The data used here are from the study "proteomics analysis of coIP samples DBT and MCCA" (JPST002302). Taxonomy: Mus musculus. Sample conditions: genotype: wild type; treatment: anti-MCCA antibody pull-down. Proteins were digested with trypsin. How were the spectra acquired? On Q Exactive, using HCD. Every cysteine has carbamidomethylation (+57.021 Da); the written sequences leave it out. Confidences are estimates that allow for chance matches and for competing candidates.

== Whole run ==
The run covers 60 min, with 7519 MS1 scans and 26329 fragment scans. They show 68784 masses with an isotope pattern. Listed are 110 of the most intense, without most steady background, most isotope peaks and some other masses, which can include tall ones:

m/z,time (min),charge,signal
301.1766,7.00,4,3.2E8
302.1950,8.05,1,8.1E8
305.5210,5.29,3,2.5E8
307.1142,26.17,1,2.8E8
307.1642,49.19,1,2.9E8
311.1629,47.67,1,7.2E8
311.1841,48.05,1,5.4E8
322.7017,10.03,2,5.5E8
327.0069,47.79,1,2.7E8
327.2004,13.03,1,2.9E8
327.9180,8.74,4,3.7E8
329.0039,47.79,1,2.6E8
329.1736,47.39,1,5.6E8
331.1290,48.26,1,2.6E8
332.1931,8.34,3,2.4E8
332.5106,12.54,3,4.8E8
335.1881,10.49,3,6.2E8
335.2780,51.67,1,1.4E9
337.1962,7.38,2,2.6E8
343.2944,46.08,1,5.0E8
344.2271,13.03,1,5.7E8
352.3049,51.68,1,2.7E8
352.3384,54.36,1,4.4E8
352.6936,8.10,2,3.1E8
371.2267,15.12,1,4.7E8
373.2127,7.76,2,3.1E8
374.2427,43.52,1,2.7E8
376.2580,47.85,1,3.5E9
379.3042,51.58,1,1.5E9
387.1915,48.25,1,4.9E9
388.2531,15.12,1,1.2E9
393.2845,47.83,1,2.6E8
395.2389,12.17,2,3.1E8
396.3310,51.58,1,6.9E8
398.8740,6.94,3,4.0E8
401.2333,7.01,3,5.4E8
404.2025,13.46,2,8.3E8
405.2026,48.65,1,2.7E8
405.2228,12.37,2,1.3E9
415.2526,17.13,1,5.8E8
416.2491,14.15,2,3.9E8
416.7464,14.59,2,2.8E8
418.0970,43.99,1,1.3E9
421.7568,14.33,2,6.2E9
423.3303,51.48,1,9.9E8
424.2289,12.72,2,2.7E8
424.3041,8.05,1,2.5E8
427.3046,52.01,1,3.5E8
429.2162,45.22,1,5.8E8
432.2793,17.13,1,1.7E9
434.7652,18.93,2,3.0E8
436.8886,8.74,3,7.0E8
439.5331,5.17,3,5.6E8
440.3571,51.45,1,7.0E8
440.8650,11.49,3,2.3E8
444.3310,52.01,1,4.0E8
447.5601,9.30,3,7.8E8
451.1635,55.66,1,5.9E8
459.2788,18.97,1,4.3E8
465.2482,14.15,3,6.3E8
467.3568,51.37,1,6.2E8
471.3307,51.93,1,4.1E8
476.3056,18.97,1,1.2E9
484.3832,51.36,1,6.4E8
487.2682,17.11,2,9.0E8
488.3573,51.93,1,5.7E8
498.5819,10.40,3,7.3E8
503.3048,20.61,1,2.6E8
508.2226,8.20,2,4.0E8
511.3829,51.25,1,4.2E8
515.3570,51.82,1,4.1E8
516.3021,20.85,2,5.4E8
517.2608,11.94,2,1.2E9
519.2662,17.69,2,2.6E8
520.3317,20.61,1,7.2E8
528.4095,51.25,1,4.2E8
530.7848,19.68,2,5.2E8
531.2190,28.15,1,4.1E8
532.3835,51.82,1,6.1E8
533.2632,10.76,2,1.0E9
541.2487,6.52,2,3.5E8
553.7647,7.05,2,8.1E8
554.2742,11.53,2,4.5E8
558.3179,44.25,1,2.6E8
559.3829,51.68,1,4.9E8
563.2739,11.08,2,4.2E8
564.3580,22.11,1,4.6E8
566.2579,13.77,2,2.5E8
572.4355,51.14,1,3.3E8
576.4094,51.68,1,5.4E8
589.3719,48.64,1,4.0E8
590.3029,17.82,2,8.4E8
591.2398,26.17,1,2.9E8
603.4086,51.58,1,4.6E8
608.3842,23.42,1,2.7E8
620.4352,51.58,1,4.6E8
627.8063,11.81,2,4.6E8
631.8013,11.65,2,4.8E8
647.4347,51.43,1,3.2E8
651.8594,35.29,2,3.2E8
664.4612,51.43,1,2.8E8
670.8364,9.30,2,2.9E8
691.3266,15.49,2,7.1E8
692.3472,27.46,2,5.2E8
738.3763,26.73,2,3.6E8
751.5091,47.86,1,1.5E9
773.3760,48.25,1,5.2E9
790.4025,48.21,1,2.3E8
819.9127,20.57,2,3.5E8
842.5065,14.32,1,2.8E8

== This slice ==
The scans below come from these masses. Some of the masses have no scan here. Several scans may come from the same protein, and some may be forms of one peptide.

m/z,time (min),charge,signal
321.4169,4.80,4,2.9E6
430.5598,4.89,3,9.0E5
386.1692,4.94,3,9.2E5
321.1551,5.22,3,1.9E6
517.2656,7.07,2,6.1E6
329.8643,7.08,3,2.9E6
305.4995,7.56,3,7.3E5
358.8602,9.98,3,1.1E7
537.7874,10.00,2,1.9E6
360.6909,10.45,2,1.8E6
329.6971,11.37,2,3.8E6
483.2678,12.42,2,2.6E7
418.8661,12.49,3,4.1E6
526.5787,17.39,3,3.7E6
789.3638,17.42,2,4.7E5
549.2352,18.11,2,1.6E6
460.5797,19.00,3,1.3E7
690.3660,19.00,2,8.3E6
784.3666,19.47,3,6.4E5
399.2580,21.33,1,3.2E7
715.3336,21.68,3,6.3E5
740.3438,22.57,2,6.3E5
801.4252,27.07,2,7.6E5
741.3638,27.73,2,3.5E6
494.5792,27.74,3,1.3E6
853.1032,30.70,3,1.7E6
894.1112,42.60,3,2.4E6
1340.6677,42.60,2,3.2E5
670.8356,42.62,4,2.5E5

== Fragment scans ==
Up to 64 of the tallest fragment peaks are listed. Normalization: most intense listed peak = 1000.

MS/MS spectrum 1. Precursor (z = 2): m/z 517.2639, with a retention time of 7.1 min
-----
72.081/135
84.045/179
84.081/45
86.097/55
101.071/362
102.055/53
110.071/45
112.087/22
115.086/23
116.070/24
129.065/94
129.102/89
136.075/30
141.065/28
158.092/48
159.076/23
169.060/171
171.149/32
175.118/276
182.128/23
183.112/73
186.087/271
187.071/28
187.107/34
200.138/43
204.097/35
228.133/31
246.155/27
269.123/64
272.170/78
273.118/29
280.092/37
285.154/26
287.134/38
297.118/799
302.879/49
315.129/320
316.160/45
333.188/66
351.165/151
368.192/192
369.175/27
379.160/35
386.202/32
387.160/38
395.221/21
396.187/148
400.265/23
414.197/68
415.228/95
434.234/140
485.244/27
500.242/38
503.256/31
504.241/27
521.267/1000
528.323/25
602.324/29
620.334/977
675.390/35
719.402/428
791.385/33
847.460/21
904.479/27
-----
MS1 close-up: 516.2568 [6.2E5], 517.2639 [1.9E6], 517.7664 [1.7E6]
Matches:
#1 EGQVVSTSAR (99%)
Marked peaks:
175.118	y1
246.155	y2
333.188	y3
434.234	y4
521.267	y5
620.334	y6
719.402	y7
847.460	y8
904.479	y9
187.071	b2
315.129	b3
414.197	b4
158.092	y1-NH3
316.160	y3-NH3
503.256	y5-H2O
504.241	y5-NH3
602.324	y6-H2O
415.228	y8-H2O(2+)
169.060	b2-H2O
297.118	b3-H2O
396.187	b4-H2O
102.055	a1
159.076	a2
287.134	a3
386.202	a4
186.087	int(GQ)
187.107	int(VS)
200.138	int(QV-CO)
228.133	int(QV)
285.154	int(GQV)
72.081	Imm-V
84.045	Imm-E-H2O
101.071	Imm-Q
112.087	Imm-R-NH3

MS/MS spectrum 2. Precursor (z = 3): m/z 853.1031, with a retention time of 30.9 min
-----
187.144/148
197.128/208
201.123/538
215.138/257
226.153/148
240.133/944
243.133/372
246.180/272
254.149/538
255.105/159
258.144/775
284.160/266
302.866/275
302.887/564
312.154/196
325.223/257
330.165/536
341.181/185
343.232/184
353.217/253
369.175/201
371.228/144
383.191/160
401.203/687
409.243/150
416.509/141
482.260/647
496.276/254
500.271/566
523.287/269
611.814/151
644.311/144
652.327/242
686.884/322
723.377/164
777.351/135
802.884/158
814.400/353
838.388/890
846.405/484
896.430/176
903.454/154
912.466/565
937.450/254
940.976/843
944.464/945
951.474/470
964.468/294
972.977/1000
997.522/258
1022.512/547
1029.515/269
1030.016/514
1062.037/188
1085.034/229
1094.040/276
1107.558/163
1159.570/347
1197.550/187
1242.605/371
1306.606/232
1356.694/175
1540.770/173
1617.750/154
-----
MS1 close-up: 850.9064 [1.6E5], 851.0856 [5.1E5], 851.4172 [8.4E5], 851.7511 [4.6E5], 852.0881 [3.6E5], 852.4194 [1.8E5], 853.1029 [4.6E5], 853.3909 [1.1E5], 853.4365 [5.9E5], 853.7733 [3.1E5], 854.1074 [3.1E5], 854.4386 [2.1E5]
Matches:
#1 VASIEIGPVSGQIM(ox)HAIGEEGGYVK (99%)
Marked peaks:
246.180	y2
409.243	y3
523.287	y5
652.327	y6
838.388	y8
951.474	y9
1022.512	y10
1159.570	y11
1306.606	y12
802.884	y15(2+)
846.405	y16(2+)
944.464	y18(2+)
972.977	y19(2+)
1029.515	y20(2+)
1094.040	y21(2+)
258.144	b3
371.228	b4
500.271	b5
1242.605	y12-CH4SO
1540.770	y15-CH4SO
814.400	y16-CH4SO(2+)
912.466	y18-CH4SO(2+)
940.976	y19-CH4SO(2+)
964.468	y19-NH3(2+)
997.522	y20-CH4SO(2+)
1062.037	y21-CH4SO(2+)
1085.034	y21-H2O(2+)
240.133	b3-H2O
353.217	b4-H2O
482.260	b5-H2O
343.232	a4
197.128	int(PV)
201.123	int(SI)
215.138	int(IE-CO)
243.133	int(IE)
254.149	int(GPV)
284.160	int(PVS)
312.154	int(SIE-H2O)
330.165	int(SIE)
341.181	int(GPVS)
401.203	int(ASIE)
1030.016	y20(2+) isotope

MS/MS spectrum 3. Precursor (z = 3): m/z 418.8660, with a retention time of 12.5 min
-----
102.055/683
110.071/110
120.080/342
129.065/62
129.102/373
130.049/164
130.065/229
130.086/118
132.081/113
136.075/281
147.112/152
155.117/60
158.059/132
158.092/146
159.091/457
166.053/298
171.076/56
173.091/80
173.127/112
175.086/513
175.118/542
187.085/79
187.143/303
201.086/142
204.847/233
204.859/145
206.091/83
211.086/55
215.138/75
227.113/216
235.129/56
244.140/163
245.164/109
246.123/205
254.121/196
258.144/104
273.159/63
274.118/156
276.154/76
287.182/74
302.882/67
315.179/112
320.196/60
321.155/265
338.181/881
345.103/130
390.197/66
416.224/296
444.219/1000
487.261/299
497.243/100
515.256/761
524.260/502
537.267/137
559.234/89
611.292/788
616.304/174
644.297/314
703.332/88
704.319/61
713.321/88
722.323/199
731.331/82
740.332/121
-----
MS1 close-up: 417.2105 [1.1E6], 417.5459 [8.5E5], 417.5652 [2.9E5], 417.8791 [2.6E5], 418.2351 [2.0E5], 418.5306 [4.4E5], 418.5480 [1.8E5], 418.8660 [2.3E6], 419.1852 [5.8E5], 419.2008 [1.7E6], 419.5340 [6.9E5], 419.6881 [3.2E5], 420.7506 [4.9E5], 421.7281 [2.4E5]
Matches:
#1 SRAEAESWYR (99%)
Marked peaks:
175.118	y1
338.181	y2
524.260	y3
611.292	y4
740.332	y5
244.140	b2
315.179	b3
158.092	b3(2+)
444.219	b4
515.256	b5
644.297	b6
731.331	b7
321.155	y2-NH3
254.121	y3-NH3(2+)
722.323	y5-H2O
227.113	b2-NH3
497.243	b5-H2O
713.321	b7-H2O
287.182	a3
416.224	a4
487.261	a5
616.304	a6
703.332	a7
173.091	int(AE-CO)
201.086	int(AE)
246.123	int(SW-CO)
274.118	int(SW)
102.055	Imm-E
136.075	Imm-Y
159.091	Imm-W

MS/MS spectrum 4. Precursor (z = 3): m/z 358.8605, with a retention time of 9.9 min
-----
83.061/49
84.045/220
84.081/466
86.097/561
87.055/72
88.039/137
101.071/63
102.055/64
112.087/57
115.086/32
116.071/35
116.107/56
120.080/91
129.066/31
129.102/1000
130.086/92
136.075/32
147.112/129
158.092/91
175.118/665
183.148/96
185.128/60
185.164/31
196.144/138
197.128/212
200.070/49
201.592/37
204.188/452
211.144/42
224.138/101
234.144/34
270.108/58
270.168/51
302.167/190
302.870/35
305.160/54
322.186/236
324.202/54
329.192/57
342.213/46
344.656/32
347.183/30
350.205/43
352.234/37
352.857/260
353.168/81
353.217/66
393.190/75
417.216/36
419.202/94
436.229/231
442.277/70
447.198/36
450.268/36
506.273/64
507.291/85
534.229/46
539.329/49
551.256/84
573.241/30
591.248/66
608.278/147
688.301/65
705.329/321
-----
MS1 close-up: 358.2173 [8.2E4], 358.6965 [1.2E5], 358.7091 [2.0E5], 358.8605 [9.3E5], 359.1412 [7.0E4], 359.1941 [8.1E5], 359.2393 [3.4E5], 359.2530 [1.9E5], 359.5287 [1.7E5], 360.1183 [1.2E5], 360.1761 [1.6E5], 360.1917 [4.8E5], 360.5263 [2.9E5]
Matches:
#1 QLKPGDNFR (99%)
Marked peaks:
175.118	y1
322.186	y2
436.229	y3
551.256	y4
608.278	y5
705.329	y6
353.168	y6(2+)
417.216	y7(2+)
158.092	y1-NH3
305.160	y2-NH3
419.202	y3-NH3
534.229	y4-NH3
591.248	y5-NH3
688.301	y6-NH3
344.656	y6-NH3(2+)
224.138	b2-H2O
352.234	b3-H2O
353.217	b3-NH3
450.268	b4-NH3
507.291	b5-NH3
101.071	a1
352.857	precursor-H2O(3+)
270.108	int(PGD)
84.045	Imm-Q-NH3
84.081	Imm-K-NH3
86.097	Imm-L/I
87.055	Imm-N
88.039	Imm-D
112.087	Imm-R-NH3
120.080	Imm-F

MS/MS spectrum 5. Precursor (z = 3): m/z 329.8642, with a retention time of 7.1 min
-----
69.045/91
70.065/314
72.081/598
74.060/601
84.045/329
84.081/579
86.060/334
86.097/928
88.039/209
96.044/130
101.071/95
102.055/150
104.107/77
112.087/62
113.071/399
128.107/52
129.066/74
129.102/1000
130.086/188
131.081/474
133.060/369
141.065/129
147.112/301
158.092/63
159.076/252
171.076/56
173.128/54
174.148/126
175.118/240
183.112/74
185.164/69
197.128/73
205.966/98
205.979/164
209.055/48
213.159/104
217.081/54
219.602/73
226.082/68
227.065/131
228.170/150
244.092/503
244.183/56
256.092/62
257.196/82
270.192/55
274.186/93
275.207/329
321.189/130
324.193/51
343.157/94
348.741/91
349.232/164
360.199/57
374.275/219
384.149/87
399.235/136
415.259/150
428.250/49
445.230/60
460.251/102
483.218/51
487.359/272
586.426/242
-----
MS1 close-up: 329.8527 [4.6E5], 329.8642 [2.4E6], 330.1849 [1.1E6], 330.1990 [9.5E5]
Matches:
#1 GTDQVLVKK (99%)
Marked peaks:
147.112	y1
74.060	y1(2+)
275.207	y2
374.275	y3
487.359	y4
244.183	y4(2+)
586.426	y5
415.259	y7(2+)
159.076	b2
129.102	y1-H2O
130.086	y1-NH3
257.196	y2-H2O
349.232	y6-NH3(2+)
141.065	b2-H2O
256.092	b3-H2O
384.149	b4-H2O
483.218	b5-H2O
131.081	a2
324.193	precursor-NH3(3+)
185.164	int(VL-CO)
213.159	int(VL)
217.081	int(TD)
228.170	int(VK)
244.092	int(DQ)
343.157	int(DQV)
72.081	Imm-V
84.045	Imm-Q-NH3
84.081	Imm-K-NH3
86.097	Imm-L/I
88.039	Imm-D
101.071	Imm-Q

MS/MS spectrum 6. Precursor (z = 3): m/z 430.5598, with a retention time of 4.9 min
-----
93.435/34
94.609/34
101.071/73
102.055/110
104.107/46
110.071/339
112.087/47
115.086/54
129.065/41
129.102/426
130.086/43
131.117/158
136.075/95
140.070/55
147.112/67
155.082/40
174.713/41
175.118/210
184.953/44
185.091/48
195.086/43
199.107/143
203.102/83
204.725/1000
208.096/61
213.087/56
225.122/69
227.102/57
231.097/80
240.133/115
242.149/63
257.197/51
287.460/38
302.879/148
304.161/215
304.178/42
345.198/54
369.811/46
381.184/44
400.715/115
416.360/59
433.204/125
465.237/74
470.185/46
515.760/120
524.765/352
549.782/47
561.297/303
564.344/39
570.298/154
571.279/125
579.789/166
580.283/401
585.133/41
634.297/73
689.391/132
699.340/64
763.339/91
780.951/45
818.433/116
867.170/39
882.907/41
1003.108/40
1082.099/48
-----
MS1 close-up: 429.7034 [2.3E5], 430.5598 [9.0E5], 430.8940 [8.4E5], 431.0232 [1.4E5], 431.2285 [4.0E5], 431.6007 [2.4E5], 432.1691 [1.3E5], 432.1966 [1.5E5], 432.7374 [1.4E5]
Matches:
#1 LQTEEKKEER (99%)
Marked peaks:
175.118	y1
304.161	y2
433.204	y3
561.297	y4
689.391	y5
345.198	y5(2+)
818.433	y6
524.765	y8(2+)
242.149	b2
400.715	y6-H2O(2+)
465.237	y7-H2O(2+)
515.760	y8-H2O(2+)
579.789	y9-H2O(2+)
580.283	y9-NH3(2+)
225.122	b2-NH3
101.071	Imm-Q
102.055	Imm-E
112.087	Imm-R-NH3

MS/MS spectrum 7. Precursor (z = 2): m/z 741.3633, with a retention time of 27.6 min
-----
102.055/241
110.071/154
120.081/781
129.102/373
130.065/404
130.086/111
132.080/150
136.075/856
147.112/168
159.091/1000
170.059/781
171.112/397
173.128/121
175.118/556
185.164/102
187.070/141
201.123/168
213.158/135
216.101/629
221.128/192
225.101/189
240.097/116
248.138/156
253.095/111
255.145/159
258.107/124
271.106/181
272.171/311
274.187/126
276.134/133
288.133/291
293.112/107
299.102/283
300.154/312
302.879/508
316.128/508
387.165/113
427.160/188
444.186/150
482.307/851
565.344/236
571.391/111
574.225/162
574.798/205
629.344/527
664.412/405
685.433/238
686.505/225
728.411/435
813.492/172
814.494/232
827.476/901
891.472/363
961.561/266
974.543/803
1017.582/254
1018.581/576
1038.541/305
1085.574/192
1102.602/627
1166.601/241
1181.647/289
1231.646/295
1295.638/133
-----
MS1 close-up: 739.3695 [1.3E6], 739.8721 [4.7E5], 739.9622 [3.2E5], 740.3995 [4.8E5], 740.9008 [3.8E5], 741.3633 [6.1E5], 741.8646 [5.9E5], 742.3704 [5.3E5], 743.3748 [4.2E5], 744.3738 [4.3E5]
Matches:
#1 WEQFYVM(ox)PLPR (99%)
Marked peaks:
175.118	y1
272.171	y2
482.307	y4
629.344	y5
728.411	y6
891.472	y7
1038.541	y8
1166.601	y9
1295.638	y10
316.128	b2
444.186	b3
255.145	y2-NH3
565.344	y5-CH4SO
664.412	y6-CH4SO
827.476	y7-CH4SO
974.543	y8-CH4SO
1102.602	y9-CH4SO
1231.646	y10-CH4SO
427.160	b3-NH3
574.225	b4-NH3
288.133	a2
102.055	Imm-E
120.081	Imm-F
136.075	Imm-Y
159.091	Imm-W
Probably co-isolated: LGEYGFQNAILVR [z=2] - b2 171.112, y2 274.187, b3 300.154, y5 571.391, y6 685.433, y7 813.492, y9 1017.582

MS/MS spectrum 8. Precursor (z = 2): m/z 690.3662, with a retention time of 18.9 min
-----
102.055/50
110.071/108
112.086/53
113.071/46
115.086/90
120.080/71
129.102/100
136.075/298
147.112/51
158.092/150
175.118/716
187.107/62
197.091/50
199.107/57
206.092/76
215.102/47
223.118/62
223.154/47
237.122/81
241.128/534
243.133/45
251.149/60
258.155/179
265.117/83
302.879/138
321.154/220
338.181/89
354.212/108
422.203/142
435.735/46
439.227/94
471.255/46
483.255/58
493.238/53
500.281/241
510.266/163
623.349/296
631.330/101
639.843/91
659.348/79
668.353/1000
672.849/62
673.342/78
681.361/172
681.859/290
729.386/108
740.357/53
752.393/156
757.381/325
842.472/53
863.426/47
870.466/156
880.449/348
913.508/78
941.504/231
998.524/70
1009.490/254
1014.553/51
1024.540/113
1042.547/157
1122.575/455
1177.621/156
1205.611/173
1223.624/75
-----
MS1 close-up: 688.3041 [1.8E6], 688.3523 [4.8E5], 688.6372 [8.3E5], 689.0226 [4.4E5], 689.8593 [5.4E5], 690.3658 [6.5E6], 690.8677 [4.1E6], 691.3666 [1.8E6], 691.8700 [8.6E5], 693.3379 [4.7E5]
Matches:
#1 TRLEQEIATYR (99%)
Marked peaks:
175.118	y1
338.181	y2
439.227	y3
510.266	y4
623.349	y5
752.393	y6
880.449	y7
1009.490	y8
1122.575	y9
639.843	y10(2+)
258.155	b2
500.281	b4
757.381	b6
870.466	b7
435.735	b7(2+)
941.504	b8
471.255	b8(2+)
1042.547	b9
1205.611	b10
158.092	y1-NH3
321.154	y2-NH3
422.203	y3-NH3
493.238	y4-NH3
863.426	y7-NH3
631.330	y10-NH3(2+)
241.128	b2-NH3
354.212	b3-NH3
483.255	b4-NH3
740.357	b6-NH3
1024.540	b9-H2O
729.386	a6
842.472	a7
913.508	a8
1014.553	a9
1177.621	a10
681.361	precursor-H2O(2+)
681.859	precursor-NH3(2+)
237.122	int(TY-CO)
243.133	int(LE)
265.117	int(TY)
102.055	Imm-E
112.086	Imm-R-NH3
136.075	Imm-Y

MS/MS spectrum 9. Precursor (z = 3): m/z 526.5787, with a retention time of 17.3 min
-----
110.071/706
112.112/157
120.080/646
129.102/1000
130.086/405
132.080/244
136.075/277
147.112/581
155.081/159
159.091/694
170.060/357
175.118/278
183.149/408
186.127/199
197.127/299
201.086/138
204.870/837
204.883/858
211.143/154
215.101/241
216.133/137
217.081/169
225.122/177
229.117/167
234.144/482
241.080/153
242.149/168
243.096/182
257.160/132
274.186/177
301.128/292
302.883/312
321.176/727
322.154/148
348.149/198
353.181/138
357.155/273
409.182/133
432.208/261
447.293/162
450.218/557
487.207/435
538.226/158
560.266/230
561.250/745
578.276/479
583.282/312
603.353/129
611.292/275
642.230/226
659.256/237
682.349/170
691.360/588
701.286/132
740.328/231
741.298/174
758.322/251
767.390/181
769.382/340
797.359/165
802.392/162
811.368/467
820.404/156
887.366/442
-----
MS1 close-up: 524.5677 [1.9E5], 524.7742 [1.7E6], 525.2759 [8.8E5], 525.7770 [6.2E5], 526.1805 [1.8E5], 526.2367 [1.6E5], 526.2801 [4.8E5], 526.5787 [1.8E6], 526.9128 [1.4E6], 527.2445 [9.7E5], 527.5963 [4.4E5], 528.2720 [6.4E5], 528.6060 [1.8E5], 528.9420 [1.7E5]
Matches:
#1 WYHN(deam)GVELQESSK (85%)
Marked peaks:
147.112	y1
234.144	y2
321.176	y3
450.218	y4
578.276	y5
691.360	y6
820.404	y7
487.207	b3
659.256	b5
758.322	b6
887.366	b7
129.102	y1-H2O
130.086	y1-NH3
216.133	y2-H2O
432.208	y4-H2O
560.266	y5-H2O
561.250	y5-NH3
802.392	y7-H2O
642.230	b5-NH3
741.298	b6-NH3
322.154	a2
217.081	int(ES)
229.117	int(VE)
242.149	int(LQ)
301.128	int(YH)
409.182	int(HN(deam)GV)
110.071	Imm-H
136.075	Imm-Y
159.091	Imm-W

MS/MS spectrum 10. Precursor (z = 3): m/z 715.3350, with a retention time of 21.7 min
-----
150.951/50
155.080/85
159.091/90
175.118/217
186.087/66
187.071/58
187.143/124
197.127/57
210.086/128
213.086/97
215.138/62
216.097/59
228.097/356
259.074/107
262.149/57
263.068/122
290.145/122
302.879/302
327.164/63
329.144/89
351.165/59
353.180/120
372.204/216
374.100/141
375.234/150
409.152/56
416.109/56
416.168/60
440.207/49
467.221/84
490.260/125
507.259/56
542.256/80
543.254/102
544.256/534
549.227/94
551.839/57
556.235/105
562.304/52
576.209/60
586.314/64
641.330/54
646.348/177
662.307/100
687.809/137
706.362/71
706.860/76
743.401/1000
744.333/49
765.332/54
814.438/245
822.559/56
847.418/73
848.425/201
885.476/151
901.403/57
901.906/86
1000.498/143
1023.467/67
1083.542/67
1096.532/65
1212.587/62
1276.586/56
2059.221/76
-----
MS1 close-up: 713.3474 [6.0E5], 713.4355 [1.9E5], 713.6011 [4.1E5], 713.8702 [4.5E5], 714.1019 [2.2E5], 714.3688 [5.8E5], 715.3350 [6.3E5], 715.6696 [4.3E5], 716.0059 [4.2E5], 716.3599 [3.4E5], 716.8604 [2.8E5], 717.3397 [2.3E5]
Matches:
#1 (ac)-GQVGGDVNVEM(ox)DAAPGVDLSR (85%)
Marked peaks:
175.118	y1
262.149	y2
375.234	y3
490.260	y4
646.348	y6
743.401	y7
372.204	y7(2+)
814.438	y8
885.476	y9
1000.498	y10
1276.586	y12
228.097	b2
327.164	b3
556.235	b6
1083.542	y11-CH4SO
1212.587	y12-CH4SO
210.086	b2-H2O
155.080	int(PG)
187.071	int(DA)
263.068	int(M(ox)D)
329.144	int(DVN)

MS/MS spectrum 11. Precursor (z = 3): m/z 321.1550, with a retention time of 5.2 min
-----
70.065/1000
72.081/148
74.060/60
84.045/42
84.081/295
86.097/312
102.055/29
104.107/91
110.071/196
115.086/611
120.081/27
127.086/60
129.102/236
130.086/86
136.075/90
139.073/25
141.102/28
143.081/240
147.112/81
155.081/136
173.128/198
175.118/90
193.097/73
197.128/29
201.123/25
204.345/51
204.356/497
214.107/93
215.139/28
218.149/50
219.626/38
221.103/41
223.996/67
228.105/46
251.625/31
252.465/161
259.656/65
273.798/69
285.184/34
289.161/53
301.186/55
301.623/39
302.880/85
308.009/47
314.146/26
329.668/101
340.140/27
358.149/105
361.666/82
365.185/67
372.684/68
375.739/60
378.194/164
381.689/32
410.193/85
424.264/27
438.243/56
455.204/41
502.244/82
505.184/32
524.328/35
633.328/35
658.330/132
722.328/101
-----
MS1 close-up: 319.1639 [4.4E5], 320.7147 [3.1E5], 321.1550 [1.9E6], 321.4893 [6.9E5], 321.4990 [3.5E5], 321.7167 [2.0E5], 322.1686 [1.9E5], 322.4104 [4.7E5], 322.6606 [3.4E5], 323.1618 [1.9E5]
Matches:
#1 AAPGYHM(ox)AK (99%)
Marked peaks:
147.112	y1
74.060	y1(2+)
218.149	y2
365.185	y3
502.244	y4
251.625	y4(2+)
722.328	y6
361.666	y6(2+)
410.193	y7(2+)
273.798	y7(3+)
143.081	b2
129.102	y1-H2O
130.086	y1-NH3
201.123	y2-NH3
301.186	y3-CH4SO
438.243	y4-CH4SO
219.626	y4-CH4SO(2+)
658.330	y6-CH4SO
329.668	y6-CH4SO(2+)
378.194	y7-CH4SO(2+)
115.086	a2
127.086	int(PG-CO)
155.081	int(PG)
358.149	int(GYH)
455.204	int(PGYH)
505.184	int(GYHM(ox))
70.065	Imm-P
84.081	Imm-K-NH3
110.071	Imm-H
136.075	Imm-Y

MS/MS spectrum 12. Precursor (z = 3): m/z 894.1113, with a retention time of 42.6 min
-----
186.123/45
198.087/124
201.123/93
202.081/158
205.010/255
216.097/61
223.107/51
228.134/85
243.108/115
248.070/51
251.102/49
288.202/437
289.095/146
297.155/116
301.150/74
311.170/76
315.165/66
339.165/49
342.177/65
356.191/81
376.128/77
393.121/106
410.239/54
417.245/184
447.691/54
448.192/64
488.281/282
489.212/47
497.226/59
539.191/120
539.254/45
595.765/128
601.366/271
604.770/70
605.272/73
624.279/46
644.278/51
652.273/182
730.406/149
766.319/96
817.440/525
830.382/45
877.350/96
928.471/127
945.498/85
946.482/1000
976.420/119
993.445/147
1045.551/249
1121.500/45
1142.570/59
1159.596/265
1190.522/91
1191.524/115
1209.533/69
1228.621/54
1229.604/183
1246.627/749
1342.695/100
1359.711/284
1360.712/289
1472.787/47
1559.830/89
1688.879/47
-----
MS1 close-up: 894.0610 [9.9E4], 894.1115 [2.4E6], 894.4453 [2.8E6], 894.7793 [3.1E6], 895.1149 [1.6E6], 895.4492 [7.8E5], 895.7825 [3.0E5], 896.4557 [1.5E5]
Matches:
#1 YSCQLNQVQSLISNVESQ(deam)LAEIR (99%)
Marked peaks:
288.202	y2
417.245	y3
488.281	y4
601.366	y5
730.406	y6
817.440	y7
946.482	y8
1045.551	y9
1159.596	y10
1246.627	y11
1359.711	y12
1472.787	y13
1559.830	y14
251.102	b2
539.191	b4
652.273	b5
766.319	b6
993.445	b8
1121.500	b9
928.471	y8-H2O
1142.570	y10-NH3
1228.621	y11-H2O
1229.604	y11-NH3
1342.695	y12-NH3
393.121	b3-H2O
877.350	b7-NH3
976.420	b8-NH3
1190.522	b10-H2O
223.107	a2
624.279	a5
198.087	int(QS-H2O)
201.123	int(SL)
202.081	int(SN)
216.097	int(QS)
228.134	int(LN)
243.108	int(NQ)
248.070	int(SC)
289.095	int(CQ)
297.155	int(VQS-H2O)
301.150	int(SNV)
315.165	int(VQS)
342.177	int(NQV)
356.191	int(QLN)
376.128	int(SCQ)
489.212	int(SCQL)
1191.524	b10-H2O isotope
1360.712	y12 isotope

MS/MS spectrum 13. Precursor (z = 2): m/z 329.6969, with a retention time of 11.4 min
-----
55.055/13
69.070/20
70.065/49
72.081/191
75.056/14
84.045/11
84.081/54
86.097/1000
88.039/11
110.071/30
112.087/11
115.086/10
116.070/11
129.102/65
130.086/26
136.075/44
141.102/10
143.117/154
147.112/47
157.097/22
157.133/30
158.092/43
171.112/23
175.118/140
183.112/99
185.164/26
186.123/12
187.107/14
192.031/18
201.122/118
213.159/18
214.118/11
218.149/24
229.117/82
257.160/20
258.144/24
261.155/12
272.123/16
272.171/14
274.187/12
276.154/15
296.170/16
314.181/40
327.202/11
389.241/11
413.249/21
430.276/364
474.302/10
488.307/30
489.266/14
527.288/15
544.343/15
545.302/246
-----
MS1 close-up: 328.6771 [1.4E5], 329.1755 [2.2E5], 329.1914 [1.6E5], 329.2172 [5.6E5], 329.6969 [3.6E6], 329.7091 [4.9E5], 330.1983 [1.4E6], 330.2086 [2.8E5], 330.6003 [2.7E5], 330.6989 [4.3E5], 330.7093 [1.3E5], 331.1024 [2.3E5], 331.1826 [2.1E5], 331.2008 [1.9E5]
Matches:
#1 LGGGLGGK (90%)
Marked peaks:
147.112	y1
261.155	y3
545.302	y7
171.112	b2
129.102	y1-H2O
130.086	y1-NH3
186.123	y2-H2O
187.107	y2-NH3
143.117	a2
84.081	Imm-K-NH3
86.097	Imm-L/I

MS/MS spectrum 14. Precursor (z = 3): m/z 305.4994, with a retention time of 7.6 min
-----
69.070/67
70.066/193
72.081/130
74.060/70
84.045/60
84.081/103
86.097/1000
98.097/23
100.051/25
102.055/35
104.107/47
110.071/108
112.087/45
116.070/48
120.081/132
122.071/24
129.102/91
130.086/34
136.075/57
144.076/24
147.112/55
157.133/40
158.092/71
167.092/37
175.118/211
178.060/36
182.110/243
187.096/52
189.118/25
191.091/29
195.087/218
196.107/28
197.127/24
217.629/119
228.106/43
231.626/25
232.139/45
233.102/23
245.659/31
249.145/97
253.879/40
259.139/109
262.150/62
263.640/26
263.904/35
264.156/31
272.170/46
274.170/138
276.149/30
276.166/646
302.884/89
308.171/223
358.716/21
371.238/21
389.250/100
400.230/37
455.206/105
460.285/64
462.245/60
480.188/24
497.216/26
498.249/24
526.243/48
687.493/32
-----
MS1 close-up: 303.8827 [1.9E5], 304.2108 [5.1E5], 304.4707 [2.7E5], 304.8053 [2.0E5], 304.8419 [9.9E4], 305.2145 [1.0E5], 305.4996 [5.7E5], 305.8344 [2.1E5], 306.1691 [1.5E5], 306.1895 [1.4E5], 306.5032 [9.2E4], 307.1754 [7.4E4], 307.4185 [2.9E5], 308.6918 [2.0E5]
Matches:
#1 GHLM(ox)AITR (99%)
Marked peaks:
175.118	y1
276.166	y2
389.250	y3
460.285	y4
195.087	b2
308.171	b3
455.206	b4
228.106	b4(2+)
526.243	b5
158.092	y1-NH3
259.139	y2-NH3
371.238	y3-H2O
462.245	b5-CH4SO
167.092	a2
498.249	a5
74.060	Imm-T
86.097	Imm-L/I
110.071	Imm-H
112.087	Imm-R-NH3

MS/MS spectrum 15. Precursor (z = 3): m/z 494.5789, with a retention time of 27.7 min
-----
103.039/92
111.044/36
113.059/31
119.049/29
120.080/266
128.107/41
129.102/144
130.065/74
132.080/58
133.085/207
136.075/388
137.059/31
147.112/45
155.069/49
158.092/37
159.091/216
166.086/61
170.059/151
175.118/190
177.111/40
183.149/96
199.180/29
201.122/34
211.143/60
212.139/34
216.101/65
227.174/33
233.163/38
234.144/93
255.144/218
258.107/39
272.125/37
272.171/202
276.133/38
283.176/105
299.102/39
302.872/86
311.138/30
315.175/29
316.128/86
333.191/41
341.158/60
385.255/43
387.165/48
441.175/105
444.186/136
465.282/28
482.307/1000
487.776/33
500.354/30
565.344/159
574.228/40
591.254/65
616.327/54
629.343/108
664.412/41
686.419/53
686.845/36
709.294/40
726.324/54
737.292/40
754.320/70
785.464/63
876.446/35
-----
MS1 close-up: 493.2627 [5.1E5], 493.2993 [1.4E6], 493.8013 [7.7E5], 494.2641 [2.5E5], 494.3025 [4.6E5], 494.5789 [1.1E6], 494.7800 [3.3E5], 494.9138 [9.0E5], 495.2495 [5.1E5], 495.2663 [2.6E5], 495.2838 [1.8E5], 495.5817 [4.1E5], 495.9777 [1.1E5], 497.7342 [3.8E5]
The same neutral mass as scan 7, in a different charge state and at about the same time. Shared peaks include that scan's b2, b3, y1, y2, y4 and y5.
Matches:
#1 WEQFYVM(ox)PLPR (99%)
Marked peaks:
175.118	y1
272.171	y2
385.255	y3
482.307	y4
629.343	y5
315.175	y5(2+)
316.128	b2
444.186	b3
591.254	b4
754.320	b5
158.092	y1-NH3
255.144	y2-NH3
465.282	y4-NH3
565.344	y5-CH4SO
283.176	y5-CH4SO(2+)
664.412	y6-CH4SO
574.228	b4-NH3
737.292	b5-NH3
726.324	a5
183.149	int(PL-CO)
211.143	int(PL)
258.107	int(EQ)
276.133	int(QF)
311.138	int(FY)
120.080	Imm-F
136.075	Imm-Y
159.091	Imm-W

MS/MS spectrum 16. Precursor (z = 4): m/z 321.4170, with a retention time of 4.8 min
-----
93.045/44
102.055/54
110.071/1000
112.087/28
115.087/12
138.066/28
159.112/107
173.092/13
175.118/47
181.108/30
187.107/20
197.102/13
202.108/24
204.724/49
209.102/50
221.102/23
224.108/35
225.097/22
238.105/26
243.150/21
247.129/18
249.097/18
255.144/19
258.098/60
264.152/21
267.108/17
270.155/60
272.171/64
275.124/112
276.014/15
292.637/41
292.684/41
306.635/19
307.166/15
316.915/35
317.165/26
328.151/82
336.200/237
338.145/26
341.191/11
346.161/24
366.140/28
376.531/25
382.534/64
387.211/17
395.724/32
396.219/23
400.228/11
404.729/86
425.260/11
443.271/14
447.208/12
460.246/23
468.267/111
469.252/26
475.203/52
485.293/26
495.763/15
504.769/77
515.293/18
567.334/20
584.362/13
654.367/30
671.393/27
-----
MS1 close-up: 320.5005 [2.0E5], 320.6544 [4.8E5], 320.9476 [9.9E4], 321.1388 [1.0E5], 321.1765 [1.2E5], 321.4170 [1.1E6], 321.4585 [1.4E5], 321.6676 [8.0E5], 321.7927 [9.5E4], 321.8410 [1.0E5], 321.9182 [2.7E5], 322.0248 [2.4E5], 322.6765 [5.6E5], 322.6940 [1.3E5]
Matches:
#1 HHAEHSVGRPR (99%)
Marked peaks:
175.118	y1
272.171	y2
485.293	y4
243.150	y4(2+)
584.362	y5
292.684	y5(2+)
671.393	y6
336.200	y6(2+)
404.729	y7(2+)
270.155	y7(3+)
469.252	y8(2+)
504.769	y9(2+)
382.534	y10(3+)
275.124	b2
138.066	b2(2+)
346.161	b3
475.203	b4
238.105	b4(2+)
306.635	b5(2+)
255.144	y2-NH3
468.267	y4-NH3
567.334	y5-NH3
654.367	y6-NH3
395.724	y7-H2O(2+)
396.219	y7-NH3(2+)
460.246	y8-H2O(2+)
495.763	y9-H2O(2+)
328.151	b3-H2O
247.129	a2
447.208	a4
316.915	precursor-H2O(4+)
159.112	int(SV-CO)
181.108	int(HA-CO)
187.107	int(SV)
197.102	int(HS-CO)
209.102	int(HA)
225.097	int(HS)
249.097	int(EH-H2O)
267.108	int(EH)
338.145	int(HAE)
400.228	int(SVGR)
102.055	Imm-E
110.071	Imm-H
112.087	Imm-R-NH3
317.165	precursor-H2O(4+) isotope

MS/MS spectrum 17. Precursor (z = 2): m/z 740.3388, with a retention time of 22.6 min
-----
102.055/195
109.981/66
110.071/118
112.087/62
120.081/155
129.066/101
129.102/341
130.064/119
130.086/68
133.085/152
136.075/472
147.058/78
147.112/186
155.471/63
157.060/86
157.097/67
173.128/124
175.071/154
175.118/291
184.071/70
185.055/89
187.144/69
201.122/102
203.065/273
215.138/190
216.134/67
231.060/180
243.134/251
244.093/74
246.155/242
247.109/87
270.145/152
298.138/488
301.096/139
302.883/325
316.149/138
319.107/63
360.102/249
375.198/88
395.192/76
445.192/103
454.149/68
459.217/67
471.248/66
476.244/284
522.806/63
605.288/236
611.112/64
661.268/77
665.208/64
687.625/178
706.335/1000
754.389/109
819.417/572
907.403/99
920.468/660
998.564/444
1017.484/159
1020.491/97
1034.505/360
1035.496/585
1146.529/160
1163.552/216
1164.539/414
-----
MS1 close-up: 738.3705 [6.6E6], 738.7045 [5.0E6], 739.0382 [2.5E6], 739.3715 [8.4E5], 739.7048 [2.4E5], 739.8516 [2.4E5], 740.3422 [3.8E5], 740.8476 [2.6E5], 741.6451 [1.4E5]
Matches:
#1 DSLEN(deam)TLTETEAR (99%)
Marked peaks:
175.118	y1
246.155	y2
375.198	y3
476.244	y4
605.288	y5
706.335	y6
819.417	y7
920.468	y8
1035.496	y9
1164.539	y10
203.065	b2
316.149	b3
445.192	b4
661.268	b6
459.217	y4-NH3
1017.484	y9-H2O
1146.529	y10-H2O
185.055	b2-H2O
298.138	b3-H2O
175.071	a2
173.128	int(SL-CO)
187.144	int(TL-CO)
201.122	int(SL)
215.138	int(TL)
243.134	int(LE)
102.055	Imm-E
112.087	Imm-R-NH3

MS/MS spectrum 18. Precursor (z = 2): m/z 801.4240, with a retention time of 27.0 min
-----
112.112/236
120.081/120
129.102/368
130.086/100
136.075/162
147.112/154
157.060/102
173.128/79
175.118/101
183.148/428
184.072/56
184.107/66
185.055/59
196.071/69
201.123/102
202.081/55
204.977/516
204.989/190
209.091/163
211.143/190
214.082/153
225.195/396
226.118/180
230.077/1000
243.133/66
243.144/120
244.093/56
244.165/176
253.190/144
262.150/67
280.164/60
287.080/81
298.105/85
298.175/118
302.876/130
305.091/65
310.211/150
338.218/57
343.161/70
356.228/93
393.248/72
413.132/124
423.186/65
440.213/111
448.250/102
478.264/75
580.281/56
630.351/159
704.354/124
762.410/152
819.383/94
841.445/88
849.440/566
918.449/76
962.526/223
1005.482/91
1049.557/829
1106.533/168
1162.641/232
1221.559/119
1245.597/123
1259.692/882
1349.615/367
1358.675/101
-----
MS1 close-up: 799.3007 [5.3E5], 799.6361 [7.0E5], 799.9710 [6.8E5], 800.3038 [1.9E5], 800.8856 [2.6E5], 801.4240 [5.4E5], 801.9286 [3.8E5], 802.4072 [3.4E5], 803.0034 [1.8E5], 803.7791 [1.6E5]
Matches:
#1 NN(deam)LPISISSNISVSR (85%)
#2 N(deam)NLPISISSNISVSR (15%)
The peaks do not settle the modification site.
Marked peaks for the leading candidate:
175.118	y1
262.150	y2
448.250	y4
762.410	y7
849.440	y8
962.526	y9
1049.557	y10
1162.641	y11
1259.692	y12
630.351	y12(2+)
230.077	b2
343.161	b3
440.213	b4
423.186	b4-NH3
202.081	a2
280.164	int(PIS-H2O)
298.175	int(PIS)

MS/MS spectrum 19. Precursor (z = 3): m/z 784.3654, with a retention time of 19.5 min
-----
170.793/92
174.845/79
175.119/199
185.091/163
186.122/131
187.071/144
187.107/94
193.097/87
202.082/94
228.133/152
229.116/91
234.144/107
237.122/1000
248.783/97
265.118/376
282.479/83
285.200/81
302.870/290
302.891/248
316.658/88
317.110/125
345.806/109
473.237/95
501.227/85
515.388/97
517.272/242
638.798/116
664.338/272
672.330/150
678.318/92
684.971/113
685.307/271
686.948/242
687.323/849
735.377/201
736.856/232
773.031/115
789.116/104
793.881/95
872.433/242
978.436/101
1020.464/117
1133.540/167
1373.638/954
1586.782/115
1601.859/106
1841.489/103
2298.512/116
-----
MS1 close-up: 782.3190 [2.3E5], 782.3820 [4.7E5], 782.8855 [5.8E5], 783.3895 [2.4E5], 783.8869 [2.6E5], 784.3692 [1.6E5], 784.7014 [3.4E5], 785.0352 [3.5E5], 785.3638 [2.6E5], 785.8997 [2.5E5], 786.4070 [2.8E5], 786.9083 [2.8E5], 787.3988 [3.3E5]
Matches:
#1 TYADSNLNVPSSTEHAFPSSAR (90%)
Marked peaks:
175.119	y1
517.272	y5
664.338	y6
735.377	y7
872.433	y8
638.798	y12(2+)
1373.638	y13
687.323	y13(2+)
736.856	y14(2+)
793.881	y15(2+)
265.118	b2
678.318	y13-H2O(2+)
237.122	a2
185.091	int(PS)
187.071	int(AD)
202.082	int(SN)
228.133	int(NL)
317.110	int(DSN)

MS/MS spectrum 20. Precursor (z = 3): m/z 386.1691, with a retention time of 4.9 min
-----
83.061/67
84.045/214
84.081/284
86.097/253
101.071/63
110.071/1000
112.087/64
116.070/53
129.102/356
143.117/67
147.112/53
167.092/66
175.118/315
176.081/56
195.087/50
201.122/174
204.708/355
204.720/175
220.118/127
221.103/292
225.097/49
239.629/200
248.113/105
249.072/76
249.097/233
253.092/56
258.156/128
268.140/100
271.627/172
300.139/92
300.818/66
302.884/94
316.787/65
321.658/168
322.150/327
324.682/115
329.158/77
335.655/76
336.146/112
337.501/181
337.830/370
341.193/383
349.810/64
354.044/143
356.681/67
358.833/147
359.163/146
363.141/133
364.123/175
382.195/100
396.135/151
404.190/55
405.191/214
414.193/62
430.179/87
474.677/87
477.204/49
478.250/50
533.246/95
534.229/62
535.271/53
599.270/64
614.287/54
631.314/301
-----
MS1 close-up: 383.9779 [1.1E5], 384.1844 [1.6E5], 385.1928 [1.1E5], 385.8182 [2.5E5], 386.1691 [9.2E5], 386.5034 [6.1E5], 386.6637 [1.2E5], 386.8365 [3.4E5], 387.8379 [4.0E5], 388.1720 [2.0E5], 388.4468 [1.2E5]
Matches:
#1 QHDLGHM(ox)M(ox)R (90%)
Marked peaks:
175.118	y1
322.150	y2
258.156	y2-CH4SO
405.191	y3-CH4SO
599.270	y5-CH4SO
248.113	b2-H2O
249.097	b2-NH3
363.141	b3-H2O
364.123	b3-NH3
477.204	b4-NH3
533.246	b5-H2O
534.229	b5-NH3
335.655	b6-H2O(2+)
336.146	b6-NH3(2+)
101.071	a1
84.045	Imm-Q-NH3
86.097	Imm-L/I
110.071	Imm-H
112.087	Imm-R-NH3

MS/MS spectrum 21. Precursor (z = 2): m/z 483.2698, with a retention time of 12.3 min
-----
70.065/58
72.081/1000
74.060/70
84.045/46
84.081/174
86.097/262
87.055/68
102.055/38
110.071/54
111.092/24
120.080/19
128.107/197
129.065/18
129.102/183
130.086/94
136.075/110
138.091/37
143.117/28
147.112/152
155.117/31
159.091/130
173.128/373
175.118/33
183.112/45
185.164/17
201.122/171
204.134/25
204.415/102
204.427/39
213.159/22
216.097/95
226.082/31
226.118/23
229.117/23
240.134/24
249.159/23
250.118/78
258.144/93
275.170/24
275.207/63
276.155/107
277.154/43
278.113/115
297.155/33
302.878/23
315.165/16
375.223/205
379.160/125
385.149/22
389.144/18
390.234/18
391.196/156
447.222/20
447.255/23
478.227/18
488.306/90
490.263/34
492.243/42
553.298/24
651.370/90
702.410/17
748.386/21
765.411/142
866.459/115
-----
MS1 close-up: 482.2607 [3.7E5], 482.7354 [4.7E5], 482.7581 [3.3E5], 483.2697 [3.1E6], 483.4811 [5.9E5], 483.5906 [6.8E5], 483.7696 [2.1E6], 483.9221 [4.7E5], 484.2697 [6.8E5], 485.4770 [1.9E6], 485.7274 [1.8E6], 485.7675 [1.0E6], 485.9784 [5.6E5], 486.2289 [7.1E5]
Matches:
#1 VTNYIVEK (99%)
Marked peaks:
147.112	y1
276.155	y2
375.223	y3
488.306	y4
651.370	y5
765.411	y6
866.459	y7
201.122	b2
315.165	b3
478.227	b4
129.102	y1-H2O
130.086	y1-NH3
258.144	y2-H2O
748.386	y6-NH3
183.112	b2-H2O
297.155	b3-H2O
173.128	a2
185.164	int(IV-CO)
213.159	int(IV)
216.097	int(TN)
229.117	int(VE)
249.159	int(YI-CO)
250.118	int(NY-CO)
277.154	int(YI)
278.113	int(NY)
379.160	int(TNY)
391.196	int(NYI)
490.263	int(NYIV)
492.243	int(TNYI)
72.081	Imm-V
74.060	Imm-T
84.045	Imm-E-H2O
84.081	Imm-K-NH3
86.097	Imm-L/I
87.055	Imm-N
102.055	Imm-E
136.075	Imm-Y

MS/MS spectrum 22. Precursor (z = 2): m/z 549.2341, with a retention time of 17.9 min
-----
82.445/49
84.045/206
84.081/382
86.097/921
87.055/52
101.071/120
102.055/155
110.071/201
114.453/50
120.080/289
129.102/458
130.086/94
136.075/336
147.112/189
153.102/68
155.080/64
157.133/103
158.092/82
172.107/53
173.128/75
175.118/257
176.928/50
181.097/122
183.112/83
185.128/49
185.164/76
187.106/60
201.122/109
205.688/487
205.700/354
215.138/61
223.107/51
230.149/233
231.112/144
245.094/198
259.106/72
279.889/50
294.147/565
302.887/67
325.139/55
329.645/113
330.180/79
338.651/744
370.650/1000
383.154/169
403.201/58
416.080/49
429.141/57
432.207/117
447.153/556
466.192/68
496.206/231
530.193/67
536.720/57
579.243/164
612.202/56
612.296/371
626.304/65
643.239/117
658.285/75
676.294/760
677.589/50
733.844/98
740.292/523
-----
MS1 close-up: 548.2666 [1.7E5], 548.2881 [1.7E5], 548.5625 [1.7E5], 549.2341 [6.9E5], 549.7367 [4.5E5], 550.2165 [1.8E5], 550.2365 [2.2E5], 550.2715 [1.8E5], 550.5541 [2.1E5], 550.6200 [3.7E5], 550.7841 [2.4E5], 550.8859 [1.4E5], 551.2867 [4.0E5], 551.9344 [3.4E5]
Matches:
#1 (pyro)-QFVPM(ox)SDM(ox)K (99%)
Marked peaks:
147.112	y1
294.147	y2
496.206	y4
643.239	y5
740.292	y6
370.650	y6(2+)
259.106	b2
129.102	y1-H2O
130.086	y1-NH3
230.149	y2-CH4SO
432.207	y4-CH4SO
579.243	y5-CH4SO
676.294	y6-CH4SO
338.651	y6-CH4SO(2+)
84.045	a1
231.112	a2
330.180	a3
447.153	int(PM(ox)SD)
84.081	Imm-K-NH3
101.071	Imm-Q
120.080	Imm-F

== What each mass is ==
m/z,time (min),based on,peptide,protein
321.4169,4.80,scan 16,HHAEHSVGRPR,Fn1
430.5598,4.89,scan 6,LQTEEKKEER,Ttn
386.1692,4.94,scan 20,QHDLGHM(ox)M(ox)R,Fn1
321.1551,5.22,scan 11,AAPGYHM(ox)AK,Pygm (or a close relative)
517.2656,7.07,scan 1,EGQVVSTSAR,Ttn
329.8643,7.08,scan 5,GTDQVLVKK,Ttn
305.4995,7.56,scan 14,GHLM(ox)AITR,Polr2a
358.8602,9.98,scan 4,QLKPGDNFR,Ttn
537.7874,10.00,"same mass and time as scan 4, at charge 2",QLKPGDNFR,Ttn
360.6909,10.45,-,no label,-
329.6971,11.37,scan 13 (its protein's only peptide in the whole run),LGGGLGGK,Snrnp35 (rests on one peptide)
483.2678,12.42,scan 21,VTNYIVEK,Ttn
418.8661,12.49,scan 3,SRAEAESWYR,-
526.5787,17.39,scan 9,WYHN(deam)GVELQESSK,Ttn
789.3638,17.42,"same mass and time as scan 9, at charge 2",WYHN(deam)GVELQESSK,Ttn
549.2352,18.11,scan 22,(pyro)-QFVPM(ox)SDM(ox)K,Ttn
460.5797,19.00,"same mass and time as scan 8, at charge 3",TRLEQEIATYR,"KRT14 of Homo sapiens (or a close relative), a contaminant"
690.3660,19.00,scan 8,TRLEQEIATYR,"KRT14 of Homo sapiens (or a close relative), a contaminant"
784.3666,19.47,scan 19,TYADSNLNVPSSTEHAFPSSAR,Cmya5
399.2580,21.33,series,"probably a PEG-type polymer or detergent, in a series 44.026 Da apart in neutral mass",-
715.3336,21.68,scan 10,(ac)-GQVGGDVNVEM(ox)DAAPGVDLSR,"KRT14 of Homo sapiens (or a close relative), a contaminant"
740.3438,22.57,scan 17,DSLEN(deam)TLTETEAR,-
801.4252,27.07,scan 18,NN(deam)LPISISSNISVSR (site uncertain),Ttn
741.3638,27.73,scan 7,WEQFYVM(ox)PLPR,Ttn
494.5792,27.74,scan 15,WEQFYVM(ox)PLPR,Ttn
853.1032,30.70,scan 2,VASIEIGPVSGQIM(ox)HAIGEEGGYVK,Ttn
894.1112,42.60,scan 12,YSCQLNQVQSLISNVESQ(deam)LAEIR,-
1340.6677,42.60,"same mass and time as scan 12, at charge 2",YSCQLNQVQSLISNVESQ(deam)LAEIR,-
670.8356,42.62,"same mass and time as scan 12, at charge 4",YSCQLNQVQSLISNVESQ(deam)LAEIR,-

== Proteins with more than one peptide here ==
- Scans 1, 2, 4, 5, 6, 7, 9, 15, 18, 21 and 22: 10 peptides of Titin (Ttn, A2ASS6). These scans cover residues 32942-32949, 33075-33083, 33186-33194, 33351-33375, 33745-33754, 33781-33789, 33820-33830, 34196-34208, 34386-34395 and 34959-34973 of its 35213 residues.
- Scans 8 and 10: 2 peptides of Keratin, type I cytoskeletal 14 (KRT14, P02533, Homo sapiens), a common contaminant. These scans cover residues 262-282 and 406-416 of its 472 residues. Each could also come from a close relative.
- Scans 16 and 20: 2 peptides of Fibronectin (Fn1, P11276). These scans cover residues 487-495 and 1482-1492 of its 2477 residues.